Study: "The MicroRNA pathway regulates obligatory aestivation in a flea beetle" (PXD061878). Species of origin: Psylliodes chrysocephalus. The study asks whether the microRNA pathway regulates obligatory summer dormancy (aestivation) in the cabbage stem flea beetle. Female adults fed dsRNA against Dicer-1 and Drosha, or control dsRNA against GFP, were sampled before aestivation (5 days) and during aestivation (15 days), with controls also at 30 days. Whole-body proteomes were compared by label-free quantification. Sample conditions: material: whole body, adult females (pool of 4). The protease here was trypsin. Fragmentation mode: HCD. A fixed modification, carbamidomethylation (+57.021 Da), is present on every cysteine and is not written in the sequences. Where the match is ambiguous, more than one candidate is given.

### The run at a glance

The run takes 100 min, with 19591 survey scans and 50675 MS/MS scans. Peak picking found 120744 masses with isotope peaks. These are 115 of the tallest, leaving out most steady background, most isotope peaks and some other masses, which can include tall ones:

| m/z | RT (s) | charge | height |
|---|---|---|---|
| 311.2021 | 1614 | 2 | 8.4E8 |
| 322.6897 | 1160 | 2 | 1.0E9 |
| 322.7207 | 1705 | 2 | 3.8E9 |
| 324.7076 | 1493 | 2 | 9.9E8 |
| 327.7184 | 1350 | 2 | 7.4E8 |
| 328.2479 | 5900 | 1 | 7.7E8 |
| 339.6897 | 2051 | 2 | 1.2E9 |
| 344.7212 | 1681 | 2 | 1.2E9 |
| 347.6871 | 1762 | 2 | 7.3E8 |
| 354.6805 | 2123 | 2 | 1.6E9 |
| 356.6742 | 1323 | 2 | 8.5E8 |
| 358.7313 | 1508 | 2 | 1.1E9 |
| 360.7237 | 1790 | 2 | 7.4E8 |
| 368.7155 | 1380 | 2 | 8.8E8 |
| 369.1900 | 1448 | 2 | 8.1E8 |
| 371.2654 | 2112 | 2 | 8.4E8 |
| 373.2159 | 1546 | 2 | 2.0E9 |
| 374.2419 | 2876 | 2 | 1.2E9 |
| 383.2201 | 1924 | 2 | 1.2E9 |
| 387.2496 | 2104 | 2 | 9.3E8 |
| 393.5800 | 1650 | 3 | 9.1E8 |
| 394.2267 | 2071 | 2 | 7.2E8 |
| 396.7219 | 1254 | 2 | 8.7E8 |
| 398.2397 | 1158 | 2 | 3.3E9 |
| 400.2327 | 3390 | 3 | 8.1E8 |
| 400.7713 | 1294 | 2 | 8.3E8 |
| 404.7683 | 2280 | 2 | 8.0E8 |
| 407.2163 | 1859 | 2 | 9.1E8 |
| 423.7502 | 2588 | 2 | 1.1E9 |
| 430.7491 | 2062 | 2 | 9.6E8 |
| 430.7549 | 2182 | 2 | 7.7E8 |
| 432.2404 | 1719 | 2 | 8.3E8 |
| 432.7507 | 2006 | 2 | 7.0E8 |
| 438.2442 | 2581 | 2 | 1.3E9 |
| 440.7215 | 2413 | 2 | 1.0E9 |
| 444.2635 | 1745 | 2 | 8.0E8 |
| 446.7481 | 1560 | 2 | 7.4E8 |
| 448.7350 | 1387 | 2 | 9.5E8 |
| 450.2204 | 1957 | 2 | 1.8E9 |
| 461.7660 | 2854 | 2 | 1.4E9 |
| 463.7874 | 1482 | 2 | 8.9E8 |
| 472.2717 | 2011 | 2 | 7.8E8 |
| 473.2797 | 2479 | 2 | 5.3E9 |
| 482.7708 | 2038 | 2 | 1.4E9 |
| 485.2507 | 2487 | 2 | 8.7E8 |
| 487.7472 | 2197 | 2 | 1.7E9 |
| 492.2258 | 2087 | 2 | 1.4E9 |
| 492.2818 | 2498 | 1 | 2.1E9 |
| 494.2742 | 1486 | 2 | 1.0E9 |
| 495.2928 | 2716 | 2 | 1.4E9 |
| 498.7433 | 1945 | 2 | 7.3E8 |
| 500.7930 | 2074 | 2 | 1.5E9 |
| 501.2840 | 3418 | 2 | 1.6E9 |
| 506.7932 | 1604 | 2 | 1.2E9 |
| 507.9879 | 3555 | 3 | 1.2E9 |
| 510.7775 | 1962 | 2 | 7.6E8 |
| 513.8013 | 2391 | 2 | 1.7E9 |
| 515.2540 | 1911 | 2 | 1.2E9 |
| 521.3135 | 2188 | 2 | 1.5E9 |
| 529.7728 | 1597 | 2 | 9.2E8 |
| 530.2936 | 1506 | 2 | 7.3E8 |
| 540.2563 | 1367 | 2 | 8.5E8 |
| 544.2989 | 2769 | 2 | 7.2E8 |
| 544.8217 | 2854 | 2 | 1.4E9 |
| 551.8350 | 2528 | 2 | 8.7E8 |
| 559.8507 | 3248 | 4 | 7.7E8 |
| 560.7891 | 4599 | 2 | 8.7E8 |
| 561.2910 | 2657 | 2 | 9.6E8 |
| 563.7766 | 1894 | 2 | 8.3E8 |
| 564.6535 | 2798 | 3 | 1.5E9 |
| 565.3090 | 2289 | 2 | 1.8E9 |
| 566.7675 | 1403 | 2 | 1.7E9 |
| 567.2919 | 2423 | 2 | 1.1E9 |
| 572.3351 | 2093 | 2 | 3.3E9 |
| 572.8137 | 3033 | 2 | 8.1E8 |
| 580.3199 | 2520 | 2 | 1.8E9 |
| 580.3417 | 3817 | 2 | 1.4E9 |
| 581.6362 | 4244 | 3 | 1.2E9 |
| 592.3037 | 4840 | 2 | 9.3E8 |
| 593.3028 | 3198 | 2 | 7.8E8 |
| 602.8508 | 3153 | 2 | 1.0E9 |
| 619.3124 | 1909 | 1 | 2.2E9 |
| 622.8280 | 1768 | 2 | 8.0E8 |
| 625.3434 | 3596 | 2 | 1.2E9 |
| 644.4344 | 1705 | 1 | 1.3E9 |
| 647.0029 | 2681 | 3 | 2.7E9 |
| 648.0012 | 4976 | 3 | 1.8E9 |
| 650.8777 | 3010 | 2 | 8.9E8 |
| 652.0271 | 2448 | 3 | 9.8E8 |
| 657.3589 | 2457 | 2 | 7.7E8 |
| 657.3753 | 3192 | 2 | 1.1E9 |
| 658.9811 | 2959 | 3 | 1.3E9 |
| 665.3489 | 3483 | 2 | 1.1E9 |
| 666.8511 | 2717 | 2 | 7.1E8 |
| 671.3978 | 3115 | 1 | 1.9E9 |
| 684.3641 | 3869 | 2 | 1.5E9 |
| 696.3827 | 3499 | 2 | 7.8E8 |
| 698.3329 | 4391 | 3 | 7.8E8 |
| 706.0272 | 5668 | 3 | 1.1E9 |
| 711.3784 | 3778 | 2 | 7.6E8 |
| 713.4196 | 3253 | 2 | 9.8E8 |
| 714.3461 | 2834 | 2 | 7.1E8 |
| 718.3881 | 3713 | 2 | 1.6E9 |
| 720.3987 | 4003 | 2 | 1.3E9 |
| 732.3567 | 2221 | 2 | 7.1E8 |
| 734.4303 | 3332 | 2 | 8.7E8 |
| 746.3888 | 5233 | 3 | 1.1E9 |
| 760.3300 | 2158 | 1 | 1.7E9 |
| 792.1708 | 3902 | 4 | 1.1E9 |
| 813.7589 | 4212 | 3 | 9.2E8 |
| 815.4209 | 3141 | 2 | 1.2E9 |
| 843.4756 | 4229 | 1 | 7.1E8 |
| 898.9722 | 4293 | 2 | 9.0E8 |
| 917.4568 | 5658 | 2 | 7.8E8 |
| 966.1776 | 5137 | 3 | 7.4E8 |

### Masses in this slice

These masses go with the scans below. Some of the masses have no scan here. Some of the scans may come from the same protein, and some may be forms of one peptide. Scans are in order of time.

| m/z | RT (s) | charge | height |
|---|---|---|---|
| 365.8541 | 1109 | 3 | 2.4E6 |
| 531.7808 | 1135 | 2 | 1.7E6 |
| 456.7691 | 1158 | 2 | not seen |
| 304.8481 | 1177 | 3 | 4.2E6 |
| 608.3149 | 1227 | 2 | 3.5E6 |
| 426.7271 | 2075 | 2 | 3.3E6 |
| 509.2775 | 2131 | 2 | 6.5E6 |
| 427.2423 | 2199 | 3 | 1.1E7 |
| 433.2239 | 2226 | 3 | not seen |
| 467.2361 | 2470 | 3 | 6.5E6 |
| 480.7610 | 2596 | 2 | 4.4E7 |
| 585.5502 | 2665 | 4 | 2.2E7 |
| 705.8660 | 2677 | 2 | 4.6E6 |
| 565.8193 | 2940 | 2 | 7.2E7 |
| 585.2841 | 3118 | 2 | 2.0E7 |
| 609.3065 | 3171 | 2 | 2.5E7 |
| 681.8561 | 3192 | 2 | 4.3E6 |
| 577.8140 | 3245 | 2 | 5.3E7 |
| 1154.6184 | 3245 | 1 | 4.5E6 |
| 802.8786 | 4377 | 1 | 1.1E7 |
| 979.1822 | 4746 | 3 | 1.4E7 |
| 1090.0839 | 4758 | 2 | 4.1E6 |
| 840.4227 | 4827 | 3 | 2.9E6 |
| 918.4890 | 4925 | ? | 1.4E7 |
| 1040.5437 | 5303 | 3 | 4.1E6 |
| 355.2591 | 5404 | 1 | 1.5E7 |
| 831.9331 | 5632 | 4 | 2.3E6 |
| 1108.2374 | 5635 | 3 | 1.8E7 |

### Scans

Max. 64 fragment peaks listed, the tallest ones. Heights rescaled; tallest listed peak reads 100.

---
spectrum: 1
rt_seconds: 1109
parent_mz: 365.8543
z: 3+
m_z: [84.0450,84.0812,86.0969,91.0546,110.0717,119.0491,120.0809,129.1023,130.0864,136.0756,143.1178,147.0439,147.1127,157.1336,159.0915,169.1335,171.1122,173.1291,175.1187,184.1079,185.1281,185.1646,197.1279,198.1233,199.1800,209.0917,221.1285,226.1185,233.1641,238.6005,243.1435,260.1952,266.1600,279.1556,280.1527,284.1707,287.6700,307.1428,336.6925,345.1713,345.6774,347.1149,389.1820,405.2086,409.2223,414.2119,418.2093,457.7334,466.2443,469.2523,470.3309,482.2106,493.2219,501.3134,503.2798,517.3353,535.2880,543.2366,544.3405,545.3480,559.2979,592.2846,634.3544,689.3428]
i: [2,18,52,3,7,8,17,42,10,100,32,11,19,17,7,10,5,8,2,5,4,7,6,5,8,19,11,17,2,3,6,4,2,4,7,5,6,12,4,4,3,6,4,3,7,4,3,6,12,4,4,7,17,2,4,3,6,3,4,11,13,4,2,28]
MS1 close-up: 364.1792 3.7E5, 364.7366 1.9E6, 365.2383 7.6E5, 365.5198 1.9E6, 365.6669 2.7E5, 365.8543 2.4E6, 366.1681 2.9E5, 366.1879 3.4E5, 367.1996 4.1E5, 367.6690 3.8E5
Peaks accounted for: 147.1127 is y1, 307.1428 is y2, 493.2219 is y3, 592.2846 is y4, 689.3428 is y5, 345.1713 is y5++, 409.2223 is y6++, 466.2443 is y7++, 129.1023 is y1-H2O, 130.0864 is y1-NH3, 238.6005 is y3-NH3++, 457.7334 is y7-NH3++, 389.1820 is b3-NH3, 543.2366 is int(PVWC), 84.0812 is immonium K-NH3, 136.0756 is immonium Y, 159.0915 is immonium W
ID: YNKPVWCK with an M+1 precursor (prob. 99%)
Protein: Terpene synthase (tps1, A0A140AZ65)

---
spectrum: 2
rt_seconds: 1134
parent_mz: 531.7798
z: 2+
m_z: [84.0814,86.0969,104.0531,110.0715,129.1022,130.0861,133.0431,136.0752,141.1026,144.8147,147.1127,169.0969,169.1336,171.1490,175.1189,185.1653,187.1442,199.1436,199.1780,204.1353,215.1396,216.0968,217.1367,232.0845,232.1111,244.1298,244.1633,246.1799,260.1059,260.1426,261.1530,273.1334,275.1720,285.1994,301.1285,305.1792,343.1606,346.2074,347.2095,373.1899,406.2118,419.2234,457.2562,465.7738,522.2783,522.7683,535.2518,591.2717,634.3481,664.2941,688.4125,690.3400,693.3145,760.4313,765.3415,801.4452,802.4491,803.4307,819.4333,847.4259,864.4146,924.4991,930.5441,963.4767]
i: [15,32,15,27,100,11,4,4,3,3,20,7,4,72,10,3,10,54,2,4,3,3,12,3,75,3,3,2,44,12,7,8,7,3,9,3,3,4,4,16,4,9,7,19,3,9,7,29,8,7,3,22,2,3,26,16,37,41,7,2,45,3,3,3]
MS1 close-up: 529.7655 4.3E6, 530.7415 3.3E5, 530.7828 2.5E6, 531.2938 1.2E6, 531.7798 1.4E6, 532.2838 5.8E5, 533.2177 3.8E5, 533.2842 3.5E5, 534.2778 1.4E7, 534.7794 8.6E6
Peaks accounted for: 147.1127 is y1, 406.2118 is y3, 535.2518 is y4, 664.2941 is y5, 765.3415 is y6, 864.4146 is y7, 963.4767 is y8, 199.1436 is b2, 129.1022 is y1-H2O, 130.0861 is y1-NH3, 260.1426 is y2-H2O, 171.1490 is a2, 522.7683 is p-H2O++, 84.0814 is immonium K-NH3, 104.0531 is immonium M
ID: VVVTEEQMK (prob. 99%)
Protein: SGTA homodimerisation domain-containing protein (PSYICH_LOCUS4589, A0A9P0G5Y2)

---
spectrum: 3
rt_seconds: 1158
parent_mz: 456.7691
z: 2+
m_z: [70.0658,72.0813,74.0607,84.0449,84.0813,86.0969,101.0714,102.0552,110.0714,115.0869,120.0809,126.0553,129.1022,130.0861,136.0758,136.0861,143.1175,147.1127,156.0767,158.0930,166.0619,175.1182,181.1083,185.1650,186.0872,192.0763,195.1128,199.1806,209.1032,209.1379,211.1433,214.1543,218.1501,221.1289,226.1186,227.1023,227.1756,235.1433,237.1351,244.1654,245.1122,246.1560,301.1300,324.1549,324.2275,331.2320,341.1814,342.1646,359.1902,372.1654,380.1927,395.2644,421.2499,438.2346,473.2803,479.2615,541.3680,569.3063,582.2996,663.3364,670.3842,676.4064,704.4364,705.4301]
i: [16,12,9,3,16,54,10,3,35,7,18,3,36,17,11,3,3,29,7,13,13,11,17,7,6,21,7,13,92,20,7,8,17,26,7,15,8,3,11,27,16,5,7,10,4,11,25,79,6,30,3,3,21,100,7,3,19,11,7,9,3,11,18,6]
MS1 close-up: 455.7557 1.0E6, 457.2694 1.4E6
Peaks accounted for: 147.1127 is y1, 218.1501 is y2, 331.2320 is y3, 541.3680 is y5, 704.4364 is y6, 421.2499 is y7++, 209.1032 is b2, 372.1654 is b3, 582.2996 is b5, 129.1022 is y1-H2O, 130.0861 is y1-NH3, 181.1083 is a2, 324.2275 is int(PIL), 395.2644 is int(PILA), 70.0658 is immonium P, 84.0813 is immonium K-NH3, 86.0969 is immonium L/I, 110.0714 is immonium H, 136.0758 is immonium Y
ID: AHYPILAK (prob. 99%)
Protein: Terpene synthase (tps1, A0A140AZ65)

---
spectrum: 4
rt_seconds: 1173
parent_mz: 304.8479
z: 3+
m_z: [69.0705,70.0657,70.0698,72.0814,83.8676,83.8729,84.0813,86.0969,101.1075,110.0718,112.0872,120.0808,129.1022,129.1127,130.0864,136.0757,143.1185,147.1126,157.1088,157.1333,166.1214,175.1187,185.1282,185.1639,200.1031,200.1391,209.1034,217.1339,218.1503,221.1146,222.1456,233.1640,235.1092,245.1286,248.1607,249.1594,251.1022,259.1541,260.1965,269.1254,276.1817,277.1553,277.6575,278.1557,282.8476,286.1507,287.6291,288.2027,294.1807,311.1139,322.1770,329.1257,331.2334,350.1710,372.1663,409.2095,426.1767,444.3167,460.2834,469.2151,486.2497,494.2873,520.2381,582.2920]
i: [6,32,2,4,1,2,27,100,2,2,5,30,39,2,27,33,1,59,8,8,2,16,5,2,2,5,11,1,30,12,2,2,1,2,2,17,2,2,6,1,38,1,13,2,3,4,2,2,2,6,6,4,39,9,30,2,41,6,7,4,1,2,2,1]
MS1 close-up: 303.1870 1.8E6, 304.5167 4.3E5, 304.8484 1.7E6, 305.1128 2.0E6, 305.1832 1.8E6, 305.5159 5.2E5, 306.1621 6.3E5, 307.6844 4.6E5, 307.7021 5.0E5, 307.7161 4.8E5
The same neutral mass as scan 3, in a different charge state and at about the same time. The peaks in common include scan 3's b2, b3, b5, y1, y2 and y3.
Peaks accounted for: 147.1126 is y1, 218.1503 is y2, 331.2334 is y3, 166.1214 is y3++, 444.3167 is y4, 209.1034 is b2, 372.1663 is b3, 469.2151 is b4, 235.1092 is b4++, 582.2920 is b5, 129.1022 is y1-H2O, 130.0864 is y1-NH3, 200.1391 is y2-H2O, 157.1333 is int(LA-CO), 185.1282 is int(LA), 70.0657 is immonium P, 84.0813 is immonium K-NH3, 86.0969 is immonium L/I, 101.1075 is immonium K, 110.0718 is immonium H, 136.0757 is immonium Y
ID: AHYPILAK (prob. 99%)
Protein: Terpene synthase (tps1, A0A140AZ65)

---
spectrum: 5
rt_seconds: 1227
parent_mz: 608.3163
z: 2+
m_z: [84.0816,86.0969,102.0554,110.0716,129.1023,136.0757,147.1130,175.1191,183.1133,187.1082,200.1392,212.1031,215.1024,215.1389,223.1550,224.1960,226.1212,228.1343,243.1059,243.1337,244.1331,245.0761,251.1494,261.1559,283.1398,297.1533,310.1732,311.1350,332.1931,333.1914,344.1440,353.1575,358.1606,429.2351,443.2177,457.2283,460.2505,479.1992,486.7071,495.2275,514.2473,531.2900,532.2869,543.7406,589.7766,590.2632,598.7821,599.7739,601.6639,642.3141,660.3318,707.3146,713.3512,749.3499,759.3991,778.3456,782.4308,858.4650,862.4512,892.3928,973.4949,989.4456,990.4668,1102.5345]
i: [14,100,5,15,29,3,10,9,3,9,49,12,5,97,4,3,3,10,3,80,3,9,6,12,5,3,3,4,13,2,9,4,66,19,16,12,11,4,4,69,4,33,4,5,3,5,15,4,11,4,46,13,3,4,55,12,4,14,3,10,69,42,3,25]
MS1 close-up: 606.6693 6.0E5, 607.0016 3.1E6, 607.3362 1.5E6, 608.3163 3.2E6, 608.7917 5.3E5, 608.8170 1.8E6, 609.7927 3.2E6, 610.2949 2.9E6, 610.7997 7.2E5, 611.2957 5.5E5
Peaks accounted for: 147.1130 is y1, 261.1559 is y2, 332.1931 is y3, 460.2505 is y4, 531.2900 is y5, 660.3318 is y6, 759.3991 is y7, 858.4650 is y8, 973.4949 is y9, 1102.5345 is y10, 243.1337 is b2, 358.1606 is b3, 457.2283 is b4, 129.1023 is y1-H2O, 642.3141 is y6-H2O, 215.1389 is a2, 429.2351 is a4, 187.1082 is int(DV-CO), 215.1024 is int(DV), 245.0761 is int(ED), 344.1440 is int(EDV), 84.0816 is immonium K-NH3, 86.0969 is immonium L/I, 102.0554 is immonium E
ID: IEDVVEAQANK (prob. 99%)
Protein: Glycine--tRNA ligase (PSYICH_LOCUS5758, A0A9P0CVW5)

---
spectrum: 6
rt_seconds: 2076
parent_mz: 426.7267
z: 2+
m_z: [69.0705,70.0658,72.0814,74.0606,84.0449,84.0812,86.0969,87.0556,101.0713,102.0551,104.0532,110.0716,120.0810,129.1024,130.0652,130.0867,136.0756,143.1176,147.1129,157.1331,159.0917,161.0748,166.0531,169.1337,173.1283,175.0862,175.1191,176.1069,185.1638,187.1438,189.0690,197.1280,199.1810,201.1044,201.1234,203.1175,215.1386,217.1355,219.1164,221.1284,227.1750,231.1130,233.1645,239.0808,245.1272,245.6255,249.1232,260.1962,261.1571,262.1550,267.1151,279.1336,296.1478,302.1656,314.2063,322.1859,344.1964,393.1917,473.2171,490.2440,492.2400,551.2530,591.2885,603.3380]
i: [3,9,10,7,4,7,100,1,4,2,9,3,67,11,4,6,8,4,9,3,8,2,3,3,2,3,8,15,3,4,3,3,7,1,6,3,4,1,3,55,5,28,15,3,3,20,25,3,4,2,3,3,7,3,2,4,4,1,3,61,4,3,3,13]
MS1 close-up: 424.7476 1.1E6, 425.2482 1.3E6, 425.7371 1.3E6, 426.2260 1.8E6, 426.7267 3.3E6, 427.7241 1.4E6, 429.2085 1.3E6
Peaks accounted for: 175.1191 is y1, 393.1917 is y3, 490.2440 is y4, 245.6255 is y4++, 302.1656 is y5++, 249.1232 is b2, 245.1272 is y2-NH3, 473.2171 is y4-NH3, 231.1130 is b2-H2O, 344.1964 is b3-H2O, 221.1284 is a2, 187.1438 is int(TI-CO), 197.1280 is int(TI-H2O), 215.1386 is int(TI), 70.0658 is immonium P, 74.0606 is immonium T, 86.0969 is immonium L/I, 104.0532 is immonium M, 120.0810 is immonium F
ID: FTIPMSR with an M+1 precursor (prob. 98%)
Protein: Terpene synthase (tps1, A0A140AZ65)

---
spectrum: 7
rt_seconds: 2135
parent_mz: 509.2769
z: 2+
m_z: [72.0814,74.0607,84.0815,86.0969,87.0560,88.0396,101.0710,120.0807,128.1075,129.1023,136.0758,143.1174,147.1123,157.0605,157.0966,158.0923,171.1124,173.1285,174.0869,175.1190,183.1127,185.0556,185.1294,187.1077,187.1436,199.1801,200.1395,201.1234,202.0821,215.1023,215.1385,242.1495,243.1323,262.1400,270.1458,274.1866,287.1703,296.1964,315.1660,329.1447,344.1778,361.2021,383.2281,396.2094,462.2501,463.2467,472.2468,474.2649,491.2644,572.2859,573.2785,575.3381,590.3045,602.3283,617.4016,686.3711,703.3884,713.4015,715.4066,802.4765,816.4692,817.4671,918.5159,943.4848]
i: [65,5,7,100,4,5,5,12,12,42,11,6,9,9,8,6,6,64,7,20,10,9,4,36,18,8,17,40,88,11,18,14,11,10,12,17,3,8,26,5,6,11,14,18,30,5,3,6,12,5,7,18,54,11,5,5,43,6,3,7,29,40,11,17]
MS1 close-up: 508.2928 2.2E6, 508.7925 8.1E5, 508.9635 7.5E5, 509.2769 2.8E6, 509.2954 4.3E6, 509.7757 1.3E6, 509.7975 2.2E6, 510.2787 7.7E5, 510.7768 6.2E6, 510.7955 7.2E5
Peaks accounted for: 175.1190 is y1, 361.2021 is y2, 462.2501 is y3, 590.3045 is y4, 703.3884 is y5, 816.4692 is y6, 202.0821 is b2, 315.1660 is b3, 158.0923 is y1-NH3, 573.2785 is y4-NH3, 185.0556 is b2-NH3, 174.0869 is a2, 287.1703 is a3, 74.0607 is immonium T, 86.0969 is immonium L/I, 87.0560 is immonium N, 101.0710 is immonium Q
ID: SNLLQTWR (prob. 99%)
Protein: Glycine--tRNA ligase (PSYICH_LOCUS5758, A0A9P0CVW5)

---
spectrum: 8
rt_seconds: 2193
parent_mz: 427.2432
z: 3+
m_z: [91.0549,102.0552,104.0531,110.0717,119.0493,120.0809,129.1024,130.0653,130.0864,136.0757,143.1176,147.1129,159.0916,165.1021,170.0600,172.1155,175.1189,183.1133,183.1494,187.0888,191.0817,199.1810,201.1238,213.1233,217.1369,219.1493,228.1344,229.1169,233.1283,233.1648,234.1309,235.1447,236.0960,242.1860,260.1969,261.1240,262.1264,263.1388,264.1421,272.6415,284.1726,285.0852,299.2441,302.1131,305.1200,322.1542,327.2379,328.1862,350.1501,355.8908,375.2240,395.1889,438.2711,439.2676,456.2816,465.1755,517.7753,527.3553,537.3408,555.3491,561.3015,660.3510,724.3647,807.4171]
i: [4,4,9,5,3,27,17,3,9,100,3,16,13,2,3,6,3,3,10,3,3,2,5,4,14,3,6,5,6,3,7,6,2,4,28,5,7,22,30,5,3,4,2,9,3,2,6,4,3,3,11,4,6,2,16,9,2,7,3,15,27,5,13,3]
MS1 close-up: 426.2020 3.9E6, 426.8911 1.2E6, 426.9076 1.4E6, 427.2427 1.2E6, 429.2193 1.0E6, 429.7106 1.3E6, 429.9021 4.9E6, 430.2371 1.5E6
Peaks accounted for: 147.1129 is y1, 260.1969 is y2, 375.2240 is y3, 561.3015 is y4, 724.3647 is y5, 327.2379 is b3, 456.2816 is b4, 555.3491 is b5, 129.1024 is y1-H2O, 130.0864 is y1-NH3, 242.1860 is y2-H2O, 272.6415 is y4-NH3++, 438.2711 is b4-H2O, 537.3408 is b5-H2O, 299.2441 is a3, 527.3553 is a5, 201.1238 is int(VE-CO), 229.1169 is int(VE), 235.1447 is int(VY-CO), 263.1388 is int(VY), 302.1131 is int(WD), 322.1542 is int(YW-CO), 328.1862 is int(VVE), 350.1501 is int(YW), 465.1755 is int(YWD), 102.0552 is immonium E, 136.0757 is immonium Y, 159.0916 is immonium W
ID: KVVEVYWDLK with an M+1 precursor (prob. 99%)
Protein: Terpene synthase (tps1, A0A140AZ65)

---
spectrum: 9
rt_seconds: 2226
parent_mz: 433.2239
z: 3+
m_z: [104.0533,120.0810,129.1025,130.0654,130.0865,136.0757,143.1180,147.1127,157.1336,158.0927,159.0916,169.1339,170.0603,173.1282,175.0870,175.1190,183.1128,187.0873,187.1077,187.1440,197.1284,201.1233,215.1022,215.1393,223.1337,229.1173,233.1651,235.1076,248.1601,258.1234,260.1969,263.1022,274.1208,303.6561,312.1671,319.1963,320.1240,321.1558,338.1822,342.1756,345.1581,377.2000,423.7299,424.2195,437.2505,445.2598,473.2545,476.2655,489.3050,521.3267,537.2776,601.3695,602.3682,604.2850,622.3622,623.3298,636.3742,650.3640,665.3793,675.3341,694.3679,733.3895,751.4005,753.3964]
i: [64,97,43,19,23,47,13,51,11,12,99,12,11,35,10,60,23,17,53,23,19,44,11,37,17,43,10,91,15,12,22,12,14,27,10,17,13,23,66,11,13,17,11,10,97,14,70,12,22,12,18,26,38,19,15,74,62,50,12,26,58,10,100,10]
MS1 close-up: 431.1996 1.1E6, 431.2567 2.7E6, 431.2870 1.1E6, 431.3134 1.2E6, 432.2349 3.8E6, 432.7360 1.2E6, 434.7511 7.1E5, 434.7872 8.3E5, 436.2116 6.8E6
Peaks accounted for: 175.1190 is y1, 338.1822 is y2, 437.2505 is y3, 623.3298 is y4, 312.1671 is y4++, 694.3679 is y5, 473.2545 is b4, 675.3341 is b6, 158.0927 is y1-NH3, 321.1558 is y2-NH3, 303.6561 is y4-NH3++, 183.1128 is b2-NH3, 445.2598 is a4, 345.1581 is int(ACI), 104.0533 is immonium M, 136.0757 is immonium Y, 159.0916 is immonium W
ID: KACIMAWVYR (prob. 99%)
Protein: Terpene synthase (tps1, A0A140AZ65)

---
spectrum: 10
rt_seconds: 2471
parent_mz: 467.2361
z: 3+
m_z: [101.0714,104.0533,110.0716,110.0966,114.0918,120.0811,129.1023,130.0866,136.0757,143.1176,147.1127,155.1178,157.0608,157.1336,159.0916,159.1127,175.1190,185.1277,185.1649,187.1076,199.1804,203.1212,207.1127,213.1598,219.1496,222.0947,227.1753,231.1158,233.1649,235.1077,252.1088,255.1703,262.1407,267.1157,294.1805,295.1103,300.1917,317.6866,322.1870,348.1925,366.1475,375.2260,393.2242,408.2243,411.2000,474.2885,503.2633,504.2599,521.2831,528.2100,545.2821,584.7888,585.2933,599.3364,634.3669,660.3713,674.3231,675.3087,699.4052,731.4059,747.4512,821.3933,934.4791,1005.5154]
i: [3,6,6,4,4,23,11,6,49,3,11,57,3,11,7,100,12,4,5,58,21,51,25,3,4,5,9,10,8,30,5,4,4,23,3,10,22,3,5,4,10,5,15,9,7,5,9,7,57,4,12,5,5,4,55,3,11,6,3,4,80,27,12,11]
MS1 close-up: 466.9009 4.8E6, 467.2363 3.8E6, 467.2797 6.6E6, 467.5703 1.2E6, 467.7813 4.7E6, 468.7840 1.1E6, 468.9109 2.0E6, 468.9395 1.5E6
Peaks accounted for: 147.1127 is y1, 294.1805 is y2, 408.2243 is y3, 545.2821 is y4, 674.3231 is y5, 821.3933 is y6, 411.2000 is y6++, 934.4791 is y7, 1005.5154 is y8, 503.2633 is y8++, 584.7888 is y9++, 231.1158 is b2, 129.1023 is y1-H2O, 130.0866 is y1-NH3, 203.1212 is a2, 348.1925 is int(YAI), 366.1475 is int(MYA), 104.0533 is immonium M, 110.0716 is immonium H, 120.0811 is immonium F, 136.0757 is immonium Y, 585.2933 is y9++ iso1
ID: VMYAIFEHNFK with an M+1 precursor (prob. 99%)
Protein: Glycine--tRNA ligase (PSYICH_LOCUS5758, A0A9P0CVW5)

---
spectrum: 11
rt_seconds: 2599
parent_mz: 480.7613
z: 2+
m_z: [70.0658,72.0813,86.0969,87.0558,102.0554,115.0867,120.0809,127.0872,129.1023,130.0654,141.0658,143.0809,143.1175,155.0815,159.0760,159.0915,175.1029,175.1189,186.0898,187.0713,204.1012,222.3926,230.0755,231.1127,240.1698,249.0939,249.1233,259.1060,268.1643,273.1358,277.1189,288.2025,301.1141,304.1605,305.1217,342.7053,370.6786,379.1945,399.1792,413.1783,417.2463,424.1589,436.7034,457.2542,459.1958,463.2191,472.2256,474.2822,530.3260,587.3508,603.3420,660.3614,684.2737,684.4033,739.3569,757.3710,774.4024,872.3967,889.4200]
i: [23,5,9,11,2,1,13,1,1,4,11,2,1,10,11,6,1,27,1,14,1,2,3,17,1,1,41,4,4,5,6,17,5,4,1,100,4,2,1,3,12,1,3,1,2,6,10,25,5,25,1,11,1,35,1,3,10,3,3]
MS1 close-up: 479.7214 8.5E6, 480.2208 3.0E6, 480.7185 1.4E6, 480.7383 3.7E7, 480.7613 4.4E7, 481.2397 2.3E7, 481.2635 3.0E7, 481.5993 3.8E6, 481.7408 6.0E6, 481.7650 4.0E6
Peaks accounted for: 175.1189 is y1, 304.1605 is y2, 417.2463 is y3, 530.3260 is y4, 587.3508 is y5, 684.4033 is y6, 342.7053 is y6++, 277.1189 is b2, 259.1060 is b2-H2O, 413.1783 is b4-H2O, 102.0554 is a1, 249.1233 is a2, 127.0872 is int(PG-CO), 155.0815 is int(PG), 268.1643 is int(PGL), 70.0658 is immonium P, 86.0969 is immonium L/I, 120.0809 is immonium F
ID: EFPGLLER (prob. 99%)
Protein: Terpene synthase (tps1, A0A140AZ65)
Probably mixed in: ADNWWLR [z=2] - 187.0713 is b2, 288.2025 is y2, 301.1141 is b3, 474.2822 is y3, 660.3614 is y4, 774.4024 is y5

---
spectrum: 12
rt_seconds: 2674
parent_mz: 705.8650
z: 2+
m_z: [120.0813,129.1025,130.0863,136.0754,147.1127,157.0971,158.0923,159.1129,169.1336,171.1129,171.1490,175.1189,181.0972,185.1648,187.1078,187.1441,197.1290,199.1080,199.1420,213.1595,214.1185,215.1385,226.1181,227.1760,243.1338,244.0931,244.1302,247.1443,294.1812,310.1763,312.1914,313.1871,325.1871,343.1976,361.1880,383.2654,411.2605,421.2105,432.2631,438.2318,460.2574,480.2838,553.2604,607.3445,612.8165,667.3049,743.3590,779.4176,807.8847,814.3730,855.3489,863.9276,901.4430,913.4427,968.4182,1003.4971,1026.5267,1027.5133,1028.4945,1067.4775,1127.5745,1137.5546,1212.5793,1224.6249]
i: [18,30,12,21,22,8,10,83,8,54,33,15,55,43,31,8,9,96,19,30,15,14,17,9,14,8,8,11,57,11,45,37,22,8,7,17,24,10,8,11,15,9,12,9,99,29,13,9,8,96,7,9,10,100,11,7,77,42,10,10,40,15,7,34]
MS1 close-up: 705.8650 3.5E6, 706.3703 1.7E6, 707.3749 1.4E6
Peaks accounted for: 147.1127 is y1, 310.1763 is y2, 438.2318 is y3, 553.2604 is y4, 667.3049 is y5, 814.3730 is y6, 913.4427 is y7, 1026.5267 is y8, 1127.5745 is y9, 1224.6249 is y10, 612.8165 is y10++, 187.1078 is b2, 129.1025 is y1-H2O, 130.0863 is y1-NH3, 421.2105 is y3-NH3, 480.2838 is b5-H2O, 159.1129 is a2, 169.1336 is int(VP-CO), 171.1129 is int(PT-CO), 181.0972 is int(PT-H2O), 185.1648 is int(IV-CO), 187.1441 is int(TI-CO), 197.1290 is int(VP), 199.1080 is int(PT), 213.1595 is int(IV), 215.1385 is int(TI), 244.0931 is int(DQ), 247.1443 is int(VF), 294.1812 is int(PTI-H2O), 312.1914 is int(PTI), 361.1880 is int(VFN), 411.2605 is int(VPTI), 120.0813 is immonium F, 136.0754 is immonium Y
ID: SVPTIVFNDQYK (prob. 99%)
Protein: Uncharacterized protein (PSYICH_LOCUS8312, A0A9P0CSY9)

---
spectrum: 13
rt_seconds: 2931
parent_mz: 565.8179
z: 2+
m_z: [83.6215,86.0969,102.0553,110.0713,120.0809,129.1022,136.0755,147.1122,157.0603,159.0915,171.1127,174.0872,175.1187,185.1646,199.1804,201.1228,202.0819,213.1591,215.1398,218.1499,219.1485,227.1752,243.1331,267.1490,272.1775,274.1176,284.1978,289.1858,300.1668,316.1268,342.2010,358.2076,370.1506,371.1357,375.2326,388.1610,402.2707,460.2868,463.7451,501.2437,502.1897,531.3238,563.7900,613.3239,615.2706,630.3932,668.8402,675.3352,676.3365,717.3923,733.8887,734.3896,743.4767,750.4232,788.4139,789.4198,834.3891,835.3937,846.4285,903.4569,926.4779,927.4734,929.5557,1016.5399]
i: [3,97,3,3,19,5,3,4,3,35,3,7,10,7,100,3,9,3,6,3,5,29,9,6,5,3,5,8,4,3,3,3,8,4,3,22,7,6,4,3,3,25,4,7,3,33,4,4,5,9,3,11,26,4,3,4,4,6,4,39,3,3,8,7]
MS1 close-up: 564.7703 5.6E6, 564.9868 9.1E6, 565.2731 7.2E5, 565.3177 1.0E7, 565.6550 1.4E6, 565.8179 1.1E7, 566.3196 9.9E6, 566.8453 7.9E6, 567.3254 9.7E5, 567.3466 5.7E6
Peaks accounted for: 175.1187 is y1, 460.2868 is y4, 531.3238 is y5, 630.3932 is y6, 743.4767 is y7, 929.5557 is y8, 202.0819 is b2, 388.1610 is b3, 501.2437 is b4, 370.1506 is b3-H2O, 371.1357 is b3-NH3, 174.0872 is a2, 171.1127 is int(VA), 185.1646 is int(LV-CO), 213.1591 is int(LV), 274.1176 is int(SW), 284.1978 is int(LVA), 86.0969 is immonium L/I, 159.0915 is immonium W
ID: NSWLVATALR (prob. 99%)
Protein: Terpene synthase (tps1, A0A140AZ65)

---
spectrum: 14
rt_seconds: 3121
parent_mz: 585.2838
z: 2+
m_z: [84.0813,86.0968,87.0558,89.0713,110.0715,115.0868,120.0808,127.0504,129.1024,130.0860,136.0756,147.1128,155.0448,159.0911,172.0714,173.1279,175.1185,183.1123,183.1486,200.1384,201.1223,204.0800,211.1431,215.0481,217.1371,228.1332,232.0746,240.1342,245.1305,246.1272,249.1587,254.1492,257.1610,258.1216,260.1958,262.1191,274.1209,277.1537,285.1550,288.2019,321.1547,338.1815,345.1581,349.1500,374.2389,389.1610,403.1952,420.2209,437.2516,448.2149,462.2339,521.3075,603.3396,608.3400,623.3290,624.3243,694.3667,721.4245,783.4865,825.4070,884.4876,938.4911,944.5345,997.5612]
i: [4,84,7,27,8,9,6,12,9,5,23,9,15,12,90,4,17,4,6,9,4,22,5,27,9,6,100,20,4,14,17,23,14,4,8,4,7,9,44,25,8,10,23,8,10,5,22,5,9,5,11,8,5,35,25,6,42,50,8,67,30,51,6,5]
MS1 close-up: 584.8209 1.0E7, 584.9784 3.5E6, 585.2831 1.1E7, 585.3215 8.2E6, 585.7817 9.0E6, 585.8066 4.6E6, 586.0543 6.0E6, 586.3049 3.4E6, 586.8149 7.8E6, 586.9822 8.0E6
Against scan 9, the neutral mass is about 128.10 Da lighter. The peaks in common include scan 9's y1, y2, y3, y4 and y5. Moved by the same mass: that scan's b4 to 345.1581 (b3 here).
Peaks accounted for: 175.1185 is y1, 338.1815 is y2, 437.2516 is y3, 623.3290 is y4, 694.3667 is y5, 825.4070 is y6, 938.4911 is y7, 232.0746 is b2, 345.1581 is b3, 321.1547 is y2-NH3, 420.2209 is y3-NH3, 204.0800 is a2, 217.1371 is int(IM-CO), 245.1305 is int(IM), 246.1272 is int(CI-CO), 258.1216 is int(AW), 274.1209 is int(CI), 389.1610 is int(MAW), 86.0968 is immonium L/I, 136.0756 is immonium Y, 159.0911 is immonium W
ID: ACIMAWVYR (prob. 99%)
Protein: Terpene synthase (tps1, A0A140AZ65)
Probably mixed in: GNLYISFNIK [z=2] - 147.1128 is y1, 172.0714 is b2, 260.1958 is y2, 285.1550 is b3, 374.2389 is y3, 448.2149 is b4, 521.3075 is y4, 608.3400 is y5, 721.4245 is y6, 884.4876 is y7

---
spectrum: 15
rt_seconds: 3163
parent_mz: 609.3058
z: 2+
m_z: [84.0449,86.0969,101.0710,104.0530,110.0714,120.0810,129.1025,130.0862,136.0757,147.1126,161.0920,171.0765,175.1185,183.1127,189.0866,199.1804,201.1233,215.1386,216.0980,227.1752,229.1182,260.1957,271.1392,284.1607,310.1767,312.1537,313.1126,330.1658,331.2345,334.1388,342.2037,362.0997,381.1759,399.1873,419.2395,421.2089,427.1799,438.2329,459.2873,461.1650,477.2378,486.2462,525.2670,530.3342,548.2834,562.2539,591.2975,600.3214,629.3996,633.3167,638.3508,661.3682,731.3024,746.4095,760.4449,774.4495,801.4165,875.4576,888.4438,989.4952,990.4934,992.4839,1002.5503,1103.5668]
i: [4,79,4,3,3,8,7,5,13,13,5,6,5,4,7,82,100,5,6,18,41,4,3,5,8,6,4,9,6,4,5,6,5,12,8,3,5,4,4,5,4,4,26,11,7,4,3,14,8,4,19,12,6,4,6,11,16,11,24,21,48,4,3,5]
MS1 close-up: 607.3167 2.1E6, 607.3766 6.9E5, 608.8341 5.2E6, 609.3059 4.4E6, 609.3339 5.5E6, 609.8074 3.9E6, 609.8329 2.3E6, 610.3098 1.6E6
Peaks accounted for: 147.1126 is y1, 310.1767 is y2, 438.2329 is y3, 525.2670 is y4, 638.3508 is y5, 801.4165 is y6, 888.4438 is y7, 989.4952 is y8, 229.1182 is b2, 330.1658 is b3, 129.1025 is y1-H2O, 130.0862 is y1-NH3, 421.2089 is y3-NH3, 486.2462 is y8-H2O++, 312.1537 is b3-H2O, 399.1873 is b4-H2O, 562.2539 is b5-H2O, 201.1233 is a2, 161.0920 is int(TS-CO), 171.0765 is int(TS-H2O), 189.0866 is int(TS), 215.1386 is int(LT), 216.0980 is int(SQ), 84.0449 is immonium Q-NH3, 86.0969 is immonium L/I, 101.0710 is immonium Q, 136.0757 is immonium Y
ID: DLTSYISQYK (prob. 99%)
Protein: Terpene synthase (tps1, A0A140AZ65)
Probably mixed in: LIDDMVAQAIK [z=2] - 227.1752 is b2, 260.1957 is y2, 331.2345 is y3, 342.2037 is b3, 629.3996 is y6, 990.4934 is y9

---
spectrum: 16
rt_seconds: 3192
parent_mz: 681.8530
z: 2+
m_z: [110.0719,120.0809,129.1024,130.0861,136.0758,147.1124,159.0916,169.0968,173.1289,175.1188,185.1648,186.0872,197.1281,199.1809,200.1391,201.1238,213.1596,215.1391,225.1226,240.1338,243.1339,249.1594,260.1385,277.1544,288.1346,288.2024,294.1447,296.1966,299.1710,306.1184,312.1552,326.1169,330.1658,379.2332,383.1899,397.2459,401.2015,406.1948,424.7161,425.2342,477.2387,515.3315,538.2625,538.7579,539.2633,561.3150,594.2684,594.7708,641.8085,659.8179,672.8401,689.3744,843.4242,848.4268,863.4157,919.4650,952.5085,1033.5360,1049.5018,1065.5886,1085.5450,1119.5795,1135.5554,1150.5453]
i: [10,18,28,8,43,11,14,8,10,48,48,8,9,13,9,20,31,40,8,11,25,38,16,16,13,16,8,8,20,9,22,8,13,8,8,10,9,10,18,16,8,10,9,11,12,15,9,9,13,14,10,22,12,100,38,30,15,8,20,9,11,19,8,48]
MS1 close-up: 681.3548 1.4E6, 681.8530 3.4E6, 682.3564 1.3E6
Peaks accounted for: 175.1188 is y1, 538.2625 is y4, 848.4268 is y7, 424.7161 is y7++, 919.4650 is y8, 1119.5795 is y10, 243.1339 is b2, 330.1658 is b3, 225.1226 is b2-H2O, 312.1552 is b3-H2O, 215.1391 is a2, 672.8401 is p-NH3++, 120.0809 is immonium F, 539.2633 is y4 iso1
ID: ELSLAPNVTFDR with an M+1 precursor (prob. 90%)
Protein: Glycine--tRNA ligase (PSYICH_LOCUS5758, A0A9P0CVW5)

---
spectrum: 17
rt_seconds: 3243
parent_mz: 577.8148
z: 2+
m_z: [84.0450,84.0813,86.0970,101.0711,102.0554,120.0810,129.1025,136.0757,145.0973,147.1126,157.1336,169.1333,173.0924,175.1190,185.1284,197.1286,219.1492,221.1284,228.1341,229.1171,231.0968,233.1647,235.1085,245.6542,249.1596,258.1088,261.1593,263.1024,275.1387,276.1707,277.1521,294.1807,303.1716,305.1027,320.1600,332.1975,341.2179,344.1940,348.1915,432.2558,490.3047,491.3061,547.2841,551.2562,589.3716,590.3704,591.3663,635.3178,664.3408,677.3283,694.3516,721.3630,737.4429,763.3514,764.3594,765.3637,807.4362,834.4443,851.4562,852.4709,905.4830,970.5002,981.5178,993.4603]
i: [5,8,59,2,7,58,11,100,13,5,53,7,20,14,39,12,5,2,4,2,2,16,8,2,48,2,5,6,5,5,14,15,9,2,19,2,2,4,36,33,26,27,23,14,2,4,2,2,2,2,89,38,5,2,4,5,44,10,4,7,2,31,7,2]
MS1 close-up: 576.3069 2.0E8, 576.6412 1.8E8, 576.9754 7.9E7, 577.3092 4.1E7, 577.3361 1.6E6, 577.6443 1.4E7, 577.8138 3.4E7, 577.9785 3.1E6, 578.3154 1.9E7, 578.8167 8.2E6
Peaks accounted for: 175.1190 is y1, 432.2558 is y4, 547.2841 is y5, 694.3516 is y6, 807.4362 is y7, 970.5002 is y8, 185.1284 is b2, 348.1915 is b3, 677.3283 is y6-NH3, 157.1336 is a2, 233.1647 is int(IF-CO), 235.1085 is int(FD-CO), 249.1596 is int(LY-CO), 261.1593 is int(IF), 263.1024 is int(FD), 277.1521 is int(LY), 86.0970 is immonium L/I, 120.0810 is immonium F, 136.0757 is immonium Y
ID: ALYIFDGSIR (prob. 99%)
Protein: Terpene synthase (tps1, A0A140AZ65)

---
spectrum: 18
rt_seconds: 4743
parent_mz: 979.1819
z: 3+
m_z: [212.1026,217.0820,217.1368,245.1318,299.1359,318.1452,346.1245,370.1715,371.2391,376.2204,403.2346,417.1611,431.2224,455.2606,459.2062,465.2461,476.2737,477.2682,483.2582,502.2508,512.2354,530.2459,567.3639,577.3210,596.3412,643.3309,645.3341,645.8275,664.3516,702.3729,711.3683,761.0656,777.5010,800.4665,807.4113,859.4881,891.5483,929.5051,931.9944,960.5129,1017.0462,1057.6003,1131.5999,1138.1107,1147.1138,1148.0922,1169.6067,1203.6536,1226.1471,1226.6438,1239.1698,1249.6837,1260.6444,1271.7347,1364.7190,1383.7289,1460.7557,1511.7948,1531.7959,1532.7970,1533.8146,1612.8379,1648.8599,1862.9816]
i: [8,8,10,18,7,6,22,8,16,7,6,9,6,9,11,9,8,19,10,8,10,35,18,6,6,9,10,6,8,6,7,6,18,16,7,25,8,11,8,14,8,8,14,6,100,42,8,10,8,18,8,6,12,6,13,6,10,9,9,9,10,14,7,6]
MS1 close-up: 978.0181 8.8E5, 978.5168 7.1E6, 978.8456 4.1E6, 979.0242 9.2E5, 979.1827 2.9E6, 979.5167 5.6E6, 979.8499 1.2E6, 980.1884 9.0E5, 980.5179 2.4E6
Peaks accounted for: 800.4665 is y7, 929.5051 is y8, 1057.6003 is y9, 1271.7347 is y11, 1533.8146 is y13, 1648.8599 is y14, 1862.9816 is y16, 931.9944 is y16++, 1017.0462 is y18++, 1147.1138 is y20++, 1203.6536 is y21++, 1239.1698 is y22++, 217.0820 is b2, 346.1245 is b3, 459.2062 is b4, 530.2459 is b5, 643.3309 is b6, 371.2391 is y3-H2O, 1138.1107 is y20-H2O++, 512.2354 is b5-H2O, 502.2508 is a5, 212.1026 is int(PN), 318.1452 is int(PYG)
ID: TDEIAIPYGITIDFDTLKEPNTVTLR (prob. 99%)
Protein: Glycine--tRNA ligase (PSYICH_LOCUS5758, A0A9P0CVW5)

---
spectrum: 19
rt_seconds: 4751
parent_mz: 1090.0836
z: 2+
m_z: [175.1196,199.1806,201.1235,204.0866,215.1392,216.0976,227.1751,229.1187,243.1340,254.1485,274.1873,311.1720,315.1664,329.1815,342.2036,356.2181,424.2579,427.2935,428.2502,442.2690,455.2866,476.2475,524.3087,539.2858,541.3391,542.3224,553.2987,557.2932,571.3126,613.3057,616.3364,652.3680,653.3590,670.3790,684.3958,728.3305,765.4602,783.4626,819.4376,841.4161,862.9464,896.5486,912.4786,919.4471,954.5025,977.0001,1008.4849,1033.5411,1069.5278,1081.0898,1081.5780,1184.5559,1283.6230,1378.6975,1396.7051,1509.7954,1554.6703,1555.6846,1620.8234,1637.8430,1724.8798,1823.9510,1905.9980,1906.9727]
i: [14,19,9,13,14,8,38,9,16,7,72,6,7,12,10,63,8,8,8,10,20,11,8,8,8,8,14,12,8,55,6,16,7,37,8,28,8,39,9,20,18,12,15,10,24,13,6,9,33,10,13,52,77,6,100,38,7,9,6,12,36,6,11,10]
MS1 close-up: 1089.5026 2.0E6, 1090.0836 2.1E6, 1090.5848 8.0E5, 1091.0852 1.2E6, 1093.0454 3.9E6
Peaks accounted for: 175.1196 is y1, 274.1873 is y2, 476.2475 is y4, 613.3057 is y5, 728.3305 is y6, 841.4161 is y7, 954.5025 is y8, 1069.5278 is y9, 1184.5559 is y10, 1283.6230 is y11, 1396.7051 is y12, 1509.7954 is y13, 1637.8430 is y14, 819.4376 is y14++, 1724.8798 is y15, 862.9464 is y15++, 1823.9510 is y16, 912.4786 is y16++, 977.0001 is y17++, 1033.5411 is y18++, 227.1751 is b2, 356.2181 is b3, 455.2866 is b4, 542.3224 is b5, 670.3790 is b6, 783.4626 is b7, 896.5486 is b8, 1905.9980 is b17, 1378.6975 is y12-H2O, 1620.8234 is y14-NH3, 524.3087 is b5-H2O, 652.3680 is b6-H2O, 199.1806 is a2, 427.2935 is a4, 1081.0898 is p-H2O++, 1081.5780 is p-NH3++, 201.1235 is int(EV-CO), 215.1392 is int(LE-CO), 216.0976 is int(SQ), 229.1187 is int(EV), 243.1340 is int(LE), 311.1720 is int(SQI-H2O), 315.1664 is int(VSQ), 329.1815 is int(SQI), 342.2036 is int(LEV), 428.2502 is int(VSQI), 442.2690 is int(SQII)
ID: ILEVSQIIVDDIIDHSDVR (prob. 99%)
Protein: Terpene synthase (tps1, A0A140AZ65)

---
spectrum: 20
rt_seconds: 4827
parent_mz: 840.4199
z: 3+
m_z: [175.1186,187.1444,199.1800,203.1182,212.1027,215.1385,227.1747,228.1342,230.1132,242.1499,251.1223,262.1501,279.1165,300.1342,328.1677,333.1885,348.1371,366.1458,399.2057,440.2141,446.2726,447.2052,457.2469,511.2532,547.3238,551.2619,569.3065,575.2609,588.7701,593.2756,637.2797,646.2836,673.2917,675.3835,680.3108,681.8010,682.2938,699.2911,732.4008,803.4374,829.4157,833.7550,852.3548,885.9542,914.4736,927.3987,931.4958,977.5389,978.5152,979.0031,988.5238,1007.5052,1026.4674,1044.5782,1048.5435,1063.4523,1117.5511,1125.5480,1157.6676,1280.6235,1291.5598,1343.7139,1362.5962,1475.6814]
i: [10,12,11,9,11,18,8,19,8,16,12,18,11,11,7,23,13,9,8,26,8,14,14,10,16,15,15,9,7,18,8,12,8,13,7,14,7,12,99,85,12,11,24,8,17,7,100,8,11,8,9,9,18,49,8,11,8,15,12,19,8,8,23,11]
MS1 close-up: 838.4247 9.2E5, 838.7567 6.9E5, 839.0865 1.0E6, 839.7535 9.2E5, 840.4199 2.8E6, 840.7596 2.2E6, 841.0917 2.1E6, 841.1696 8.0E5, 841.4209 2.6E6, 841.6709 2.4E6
Peaks accounted for: 175.1186 is y1, 262.1501 is y2, 333.1885 is y3, 446.2726 is y4, 547.3238 is y5, 675.3835 is y6, 732.4008 is y7, 803.4374 is y8, 931.4958 is y9, 1044.5782 is y10, 1157.6676 is y11, 1343.7139 is y13, 279.1165 is b2, 366.1458 is b3, 593.2756 is b5, 680.3108 is b6, 852.3548 is b8, 1063.4523 is b10, 1291.5598 is b12, 1362.5962 is b13, 1475.6814 is b14, 914.4736 is y9-NH3, 457.2469 is y9-H2O++, 348.1371 is b3-H2O, 447.2052 is b4-H2O, 575.2609 is b5-H2O, 251.1223 is a2, 187.1444 is int(TL-CO), 199.1800 is int(LI-CO), 212.1027 is int(PN), 215.1385 is int(TL), 227.1747 is int(LI), 228.1342 is int(VQ), 230.1132 is int(QT), 242.1499 is int(IQ), 440.2141 is int(DPNL), 511.2532 is int(PNLDA)
ID: FMSVQSGDPNLDALIQAGQTLASR (prob. 99%)
Protein: SGTA homodimerisation domain-containing protein (PSYICH_LOCUS4589, A0A9P0G5Y2)

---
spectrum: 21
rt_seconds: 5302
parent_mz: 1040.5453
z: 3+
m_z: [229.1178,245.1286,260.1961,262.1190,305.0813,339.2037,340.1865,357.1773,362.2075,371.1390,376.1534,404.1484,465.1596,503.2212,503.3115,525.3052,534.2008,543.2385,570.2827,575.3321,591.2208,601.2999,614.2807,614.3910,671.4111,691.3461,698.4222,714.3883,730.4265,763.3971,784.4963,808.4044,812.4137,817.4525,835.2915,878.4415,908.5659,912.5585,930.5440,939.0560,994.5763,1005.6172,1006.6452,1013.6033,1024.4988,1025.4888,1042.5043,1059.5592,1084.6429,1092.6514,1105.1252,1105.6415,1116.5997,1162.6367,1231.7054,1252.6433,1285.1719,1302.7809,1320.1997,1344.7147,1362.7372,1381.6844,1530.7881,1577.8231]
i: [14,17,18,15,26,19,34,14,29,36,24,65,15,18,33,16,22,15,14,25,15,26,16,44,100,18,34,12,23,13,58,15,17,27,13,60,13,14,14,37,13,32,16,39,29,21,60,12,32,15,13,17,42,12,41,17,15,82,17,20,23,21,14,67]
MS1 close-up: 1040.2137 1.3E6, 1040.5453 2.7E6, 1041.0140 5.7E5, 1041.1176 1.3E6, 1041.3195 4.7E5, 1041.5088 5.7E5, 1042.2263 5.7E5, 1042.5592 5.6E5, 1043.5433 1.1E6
Peaks accounted for: 260.1961 is y2, 614.3910 is y6, 671.4111 is y7, 784.4963 is y8, 912.5585 is y9, 1013.6033 is y10, 1084.6429 is y11, 1231.7054 is y12, 1362.7372 is y13, 570.2827 is b6, 812.4137 is b8, 1042.5043 is b10, 1252.6433 is b12, 1381.6844 is b13, 1344.7147 is y13-H2O, 1024.4988 is b10-H2O, 1025.4888 is b10-NH3, 340.1865 is int(EPI), 357.1773 is int(NEL), 601.2999 is int(PIEFN)
ID: SPLTGNELTEPIEFNLMFATQIGPSGLIK with an M+2 precursor (prob. 98%)
Protein: Glycine--tRNA ligase (PSYICH_LOCUS5758, A0A9P0CVW5)

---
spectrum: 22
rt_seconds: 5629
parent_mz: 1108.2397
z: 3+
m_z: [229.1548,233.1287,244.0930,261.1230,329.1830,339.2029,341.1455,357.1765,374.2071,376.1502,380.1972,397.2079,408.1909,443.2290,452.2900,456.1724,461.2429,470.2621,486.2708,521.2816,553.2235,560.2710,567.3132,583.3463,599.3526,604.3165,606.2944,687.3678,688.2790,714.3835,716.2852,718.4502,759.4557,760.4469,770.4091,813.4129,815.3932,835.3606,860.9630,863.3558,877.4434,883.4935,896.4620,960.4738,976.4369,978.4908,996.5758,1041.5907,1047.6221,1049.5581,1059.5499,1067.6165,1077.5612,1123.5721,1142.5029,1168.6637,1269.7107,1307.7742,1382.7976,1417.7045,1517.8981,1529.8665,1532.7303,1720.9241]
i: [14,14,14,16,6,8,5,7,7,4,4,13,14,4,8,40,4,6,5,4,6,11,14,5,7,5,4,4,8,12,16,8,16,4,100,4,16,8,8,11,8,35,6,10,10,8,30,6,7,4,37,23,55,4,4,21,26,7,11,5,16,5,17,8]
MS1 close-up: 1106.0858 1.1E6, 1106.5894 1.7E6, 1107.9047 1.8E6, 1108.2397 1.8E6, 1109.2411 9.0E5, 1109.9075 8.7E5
Peaks accounted for: 397.2079 is y3, 560.2710 is y4, 770.4091 is y6, 883.4935 is y7, 996.5758 is y8, 1067.6165 is y9, 1168.6637 is y10, 1269.7107 is y11, 1382.7976 is y12, 1529.8665 is y13, 486.2708 is b4, 599.3526 is b5, 714.3835 is b6, 877.4434 is b7, 978.4908 is b8, 1077.5612 is b9, 1417.7045 is b12, 1532.7303 is b13, 960.4738 is b8-H2O, 1059.5499 is b9-H2O, 233.1287 is int(PY-CO), 244.0930 is int(NE), 261.1230 is int(PY), 339.2029 is int(PQL), 341.1455 is int(PNE), 374.2071 is int(PLY), 376.1502 is int(DPY), 408.1909 is int(PYF), 452.2900 is int(PQLL), 456.1724 is int(PNED), 461.2429 is int(YTVP), 470.2621 is int(QLLD), 553.2235 is int(PNEDP), 567.3132 is int(PQLLD), 716.2852 is int(PNEDPY)
ID: FPQLLDYTVPNEDPYFLTTALIPLYSYK with an M+1 precursor (prob. 98%)
Protein: Terpene synthase (tps1, A0A140AZ65)

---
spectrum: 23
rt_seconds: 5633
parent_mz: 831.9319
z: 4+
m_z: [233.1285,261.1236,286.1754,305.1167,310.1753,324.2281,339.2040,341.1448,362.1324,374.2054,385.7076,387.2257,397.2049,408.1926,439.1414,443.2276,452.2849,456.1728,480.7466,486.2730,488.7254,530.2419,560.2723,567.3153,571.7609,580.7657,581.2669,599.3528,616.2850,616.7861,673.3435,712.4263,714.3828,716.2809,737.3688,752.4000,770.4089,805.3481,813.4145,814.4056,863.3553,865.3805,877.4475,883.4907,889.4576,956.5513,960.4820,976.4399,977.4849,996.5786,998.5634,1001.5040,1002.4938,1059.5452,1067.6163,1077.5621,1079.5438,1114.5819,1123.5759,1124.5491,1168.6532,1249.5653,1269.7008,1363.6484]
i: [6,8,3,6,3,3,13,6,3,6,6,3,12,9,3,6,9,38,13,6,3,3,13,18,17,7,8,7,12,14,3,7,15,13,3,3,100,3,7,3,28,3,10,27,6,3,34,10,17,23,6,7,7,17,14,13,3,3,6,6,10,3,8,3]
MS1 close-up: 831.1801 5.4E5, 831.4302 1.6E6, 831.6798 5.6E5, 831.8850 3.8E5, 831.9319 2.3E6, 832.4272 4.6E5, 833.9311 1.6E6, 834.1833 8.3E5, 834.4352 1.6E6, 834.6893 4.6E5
Peaks accounted for: 310.1753 is y2, 397.2049 is y3, 560.2723 is y4, 770.4089 is y6, 385.7076 is y6++, 883.4907 is y7, 996.5786 is y8, 1067.6163 is y9, 1168.6532 is y10, 1269.7008 is y11, 486.2730 is b4, 599.3528 is b5, 714.3828 is b6, 877.4475 is b7, 1077.5621 is b9, 752.4000 is y6-H2O, 960.4820 is b8-H2O, 1059.5452 is b9-H2O, 233.1285 is int(PY-CO), 261.1236 is int(PY), 286.1754 is int(TAL), 324.2281 is int(LIP), 339.2040 is int(PQL), 341.1448 is int(PNE), 374.2054 is int(PLY), 387.2257 is int(LTTA), 408.1926 is int(PYF), 452.2849 is int(PQLL), 456.1728 is int(PNED), 567.3153 is int(PQLLD)
ID: FPQLLDYTVPNEDPYFLTTALIPLYSYK with an M+3 precursor (prob. 90%); alternatively FPQLLDYTVPN[Deamidated]EDPYFLTTALIPLYSYK with an M+2 precursor (prob. 10%)
Protein: Terpene synthase (tps1, A0A140AZ65)

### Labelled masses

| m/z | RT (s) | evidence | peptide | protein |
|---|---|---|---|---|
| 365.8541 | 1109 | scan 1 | YNKPVWCK with an M+1 precursor | tps1 |
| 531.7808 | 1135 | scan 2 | VVVTEEQMK | SGTA homodimerisation domain-containing protein (A0A9P0G5Y2) |
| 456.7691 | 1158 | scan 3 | AHYPILAK | tps1 |
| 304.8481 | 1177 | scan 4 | AHYPILAK | tps1 |
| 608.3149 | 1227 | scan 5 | IEDVVEAQANK | Glycine--tRNA ligase (A0A9P0CVW5) |
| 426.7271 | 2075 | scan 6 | FTIPMSR with an M+1 precursor | tps1 |
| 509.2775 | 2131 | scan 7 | SNLLQTWR | Glycine--tRNA ligase (A0A9P0CVW5) |
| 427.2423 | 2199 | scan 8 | KVVEVYWDLK with an M+1 precursor | tps1 |
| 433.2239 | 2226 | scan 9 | KACIMAWVYR | tps1 |
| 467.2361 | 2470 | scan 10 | VMYAIFEHNFK with an M+1 precursor | Glycine--tRNA ligase (A0A9P0CVW5) |
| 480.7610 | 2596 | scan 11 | EFPGLLER | tps1 |
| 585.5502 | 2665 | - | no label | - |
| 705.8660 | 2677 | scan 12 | SVPTIVFNDQYK | Uncharacterized protein (A0A9P0CSY9) |
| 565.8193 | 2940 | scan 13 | NSWLVATALR | tps1 |
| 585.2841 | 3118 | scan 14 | ACIMAWVYR | tps1 |
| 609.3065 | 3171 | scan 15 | DLTSYISQYK | tps1 |
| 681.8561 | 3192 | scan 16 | ELSLAPNVTFDR with an M+1 precursor | Glycine--tRNA ligase (A0A9P0CVW5) |
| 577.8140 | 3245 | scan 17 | ALYIFDGSIR | tps1 |
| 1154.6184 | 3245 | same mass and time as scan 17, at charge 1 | ALYIFDGSIR | tps1 |
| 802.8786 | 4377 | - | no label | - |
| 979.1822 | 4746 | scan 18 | TDEIAIPYGITIDFDTLKEPNTVTLR | Glycine--tRNA ligase (A0A9P0CVW5) |
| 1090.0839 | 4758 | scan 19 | ILEVSQIIVDDIIDHSDVR | tps1 |
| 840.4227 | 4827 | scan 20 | FMSVQSGDPNLDALIQAGQTLASR | SGTA homodimerisation domain-containing protein (A0A9P0G5Y2) |
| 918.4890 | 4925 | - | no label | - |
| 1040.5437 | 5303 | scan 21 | SPLTGNELTEPIEFNLMFATQIGPSGLIK with an M+2 precursor | Glycine--tRNA ligase (A0A9P0CVW5) |
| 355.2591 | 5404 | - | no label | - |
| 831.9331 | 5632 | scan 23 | FPQLLDYTVPNEDPYFLTTALIPLYSYK with an M+3 precursor | tps1 |
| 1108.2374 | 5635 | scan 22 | FPQLLDYTVPNEDPYFLTTALIPLYSYK with an M+1 precursor | tps1 |

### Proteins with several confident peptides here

- Scans 1, 3, 4, 6, 8, 9, 11, 13, 14, 15, 17, 19, 22 and 23: 12 peptides of Terpene synthase (tps1, A0A140AZ65). These scans cover residues 53-106, 121-157, 232-241, 261-267, 297-306 and 330-339 of its 385 residues.
- Scans 2 and 20: 2 peptides of SGTA homodimerisation domain-containing protein (PSYICH_LOCUS4589, A0A9P0G5Y2). These scans cover residues 75-83 and 246-269 of its 315 residues.
- Scans 5, 7, 10, 16, 18 and 21: 6 peptides of Glycine--tRNA ligase (PSYICH_LOCUS5758, A0A9P0CVW5). These scans cover residues 115-126, 164-171, 270-298, 496-506, 589-599 and 666-691 of its 738 residues.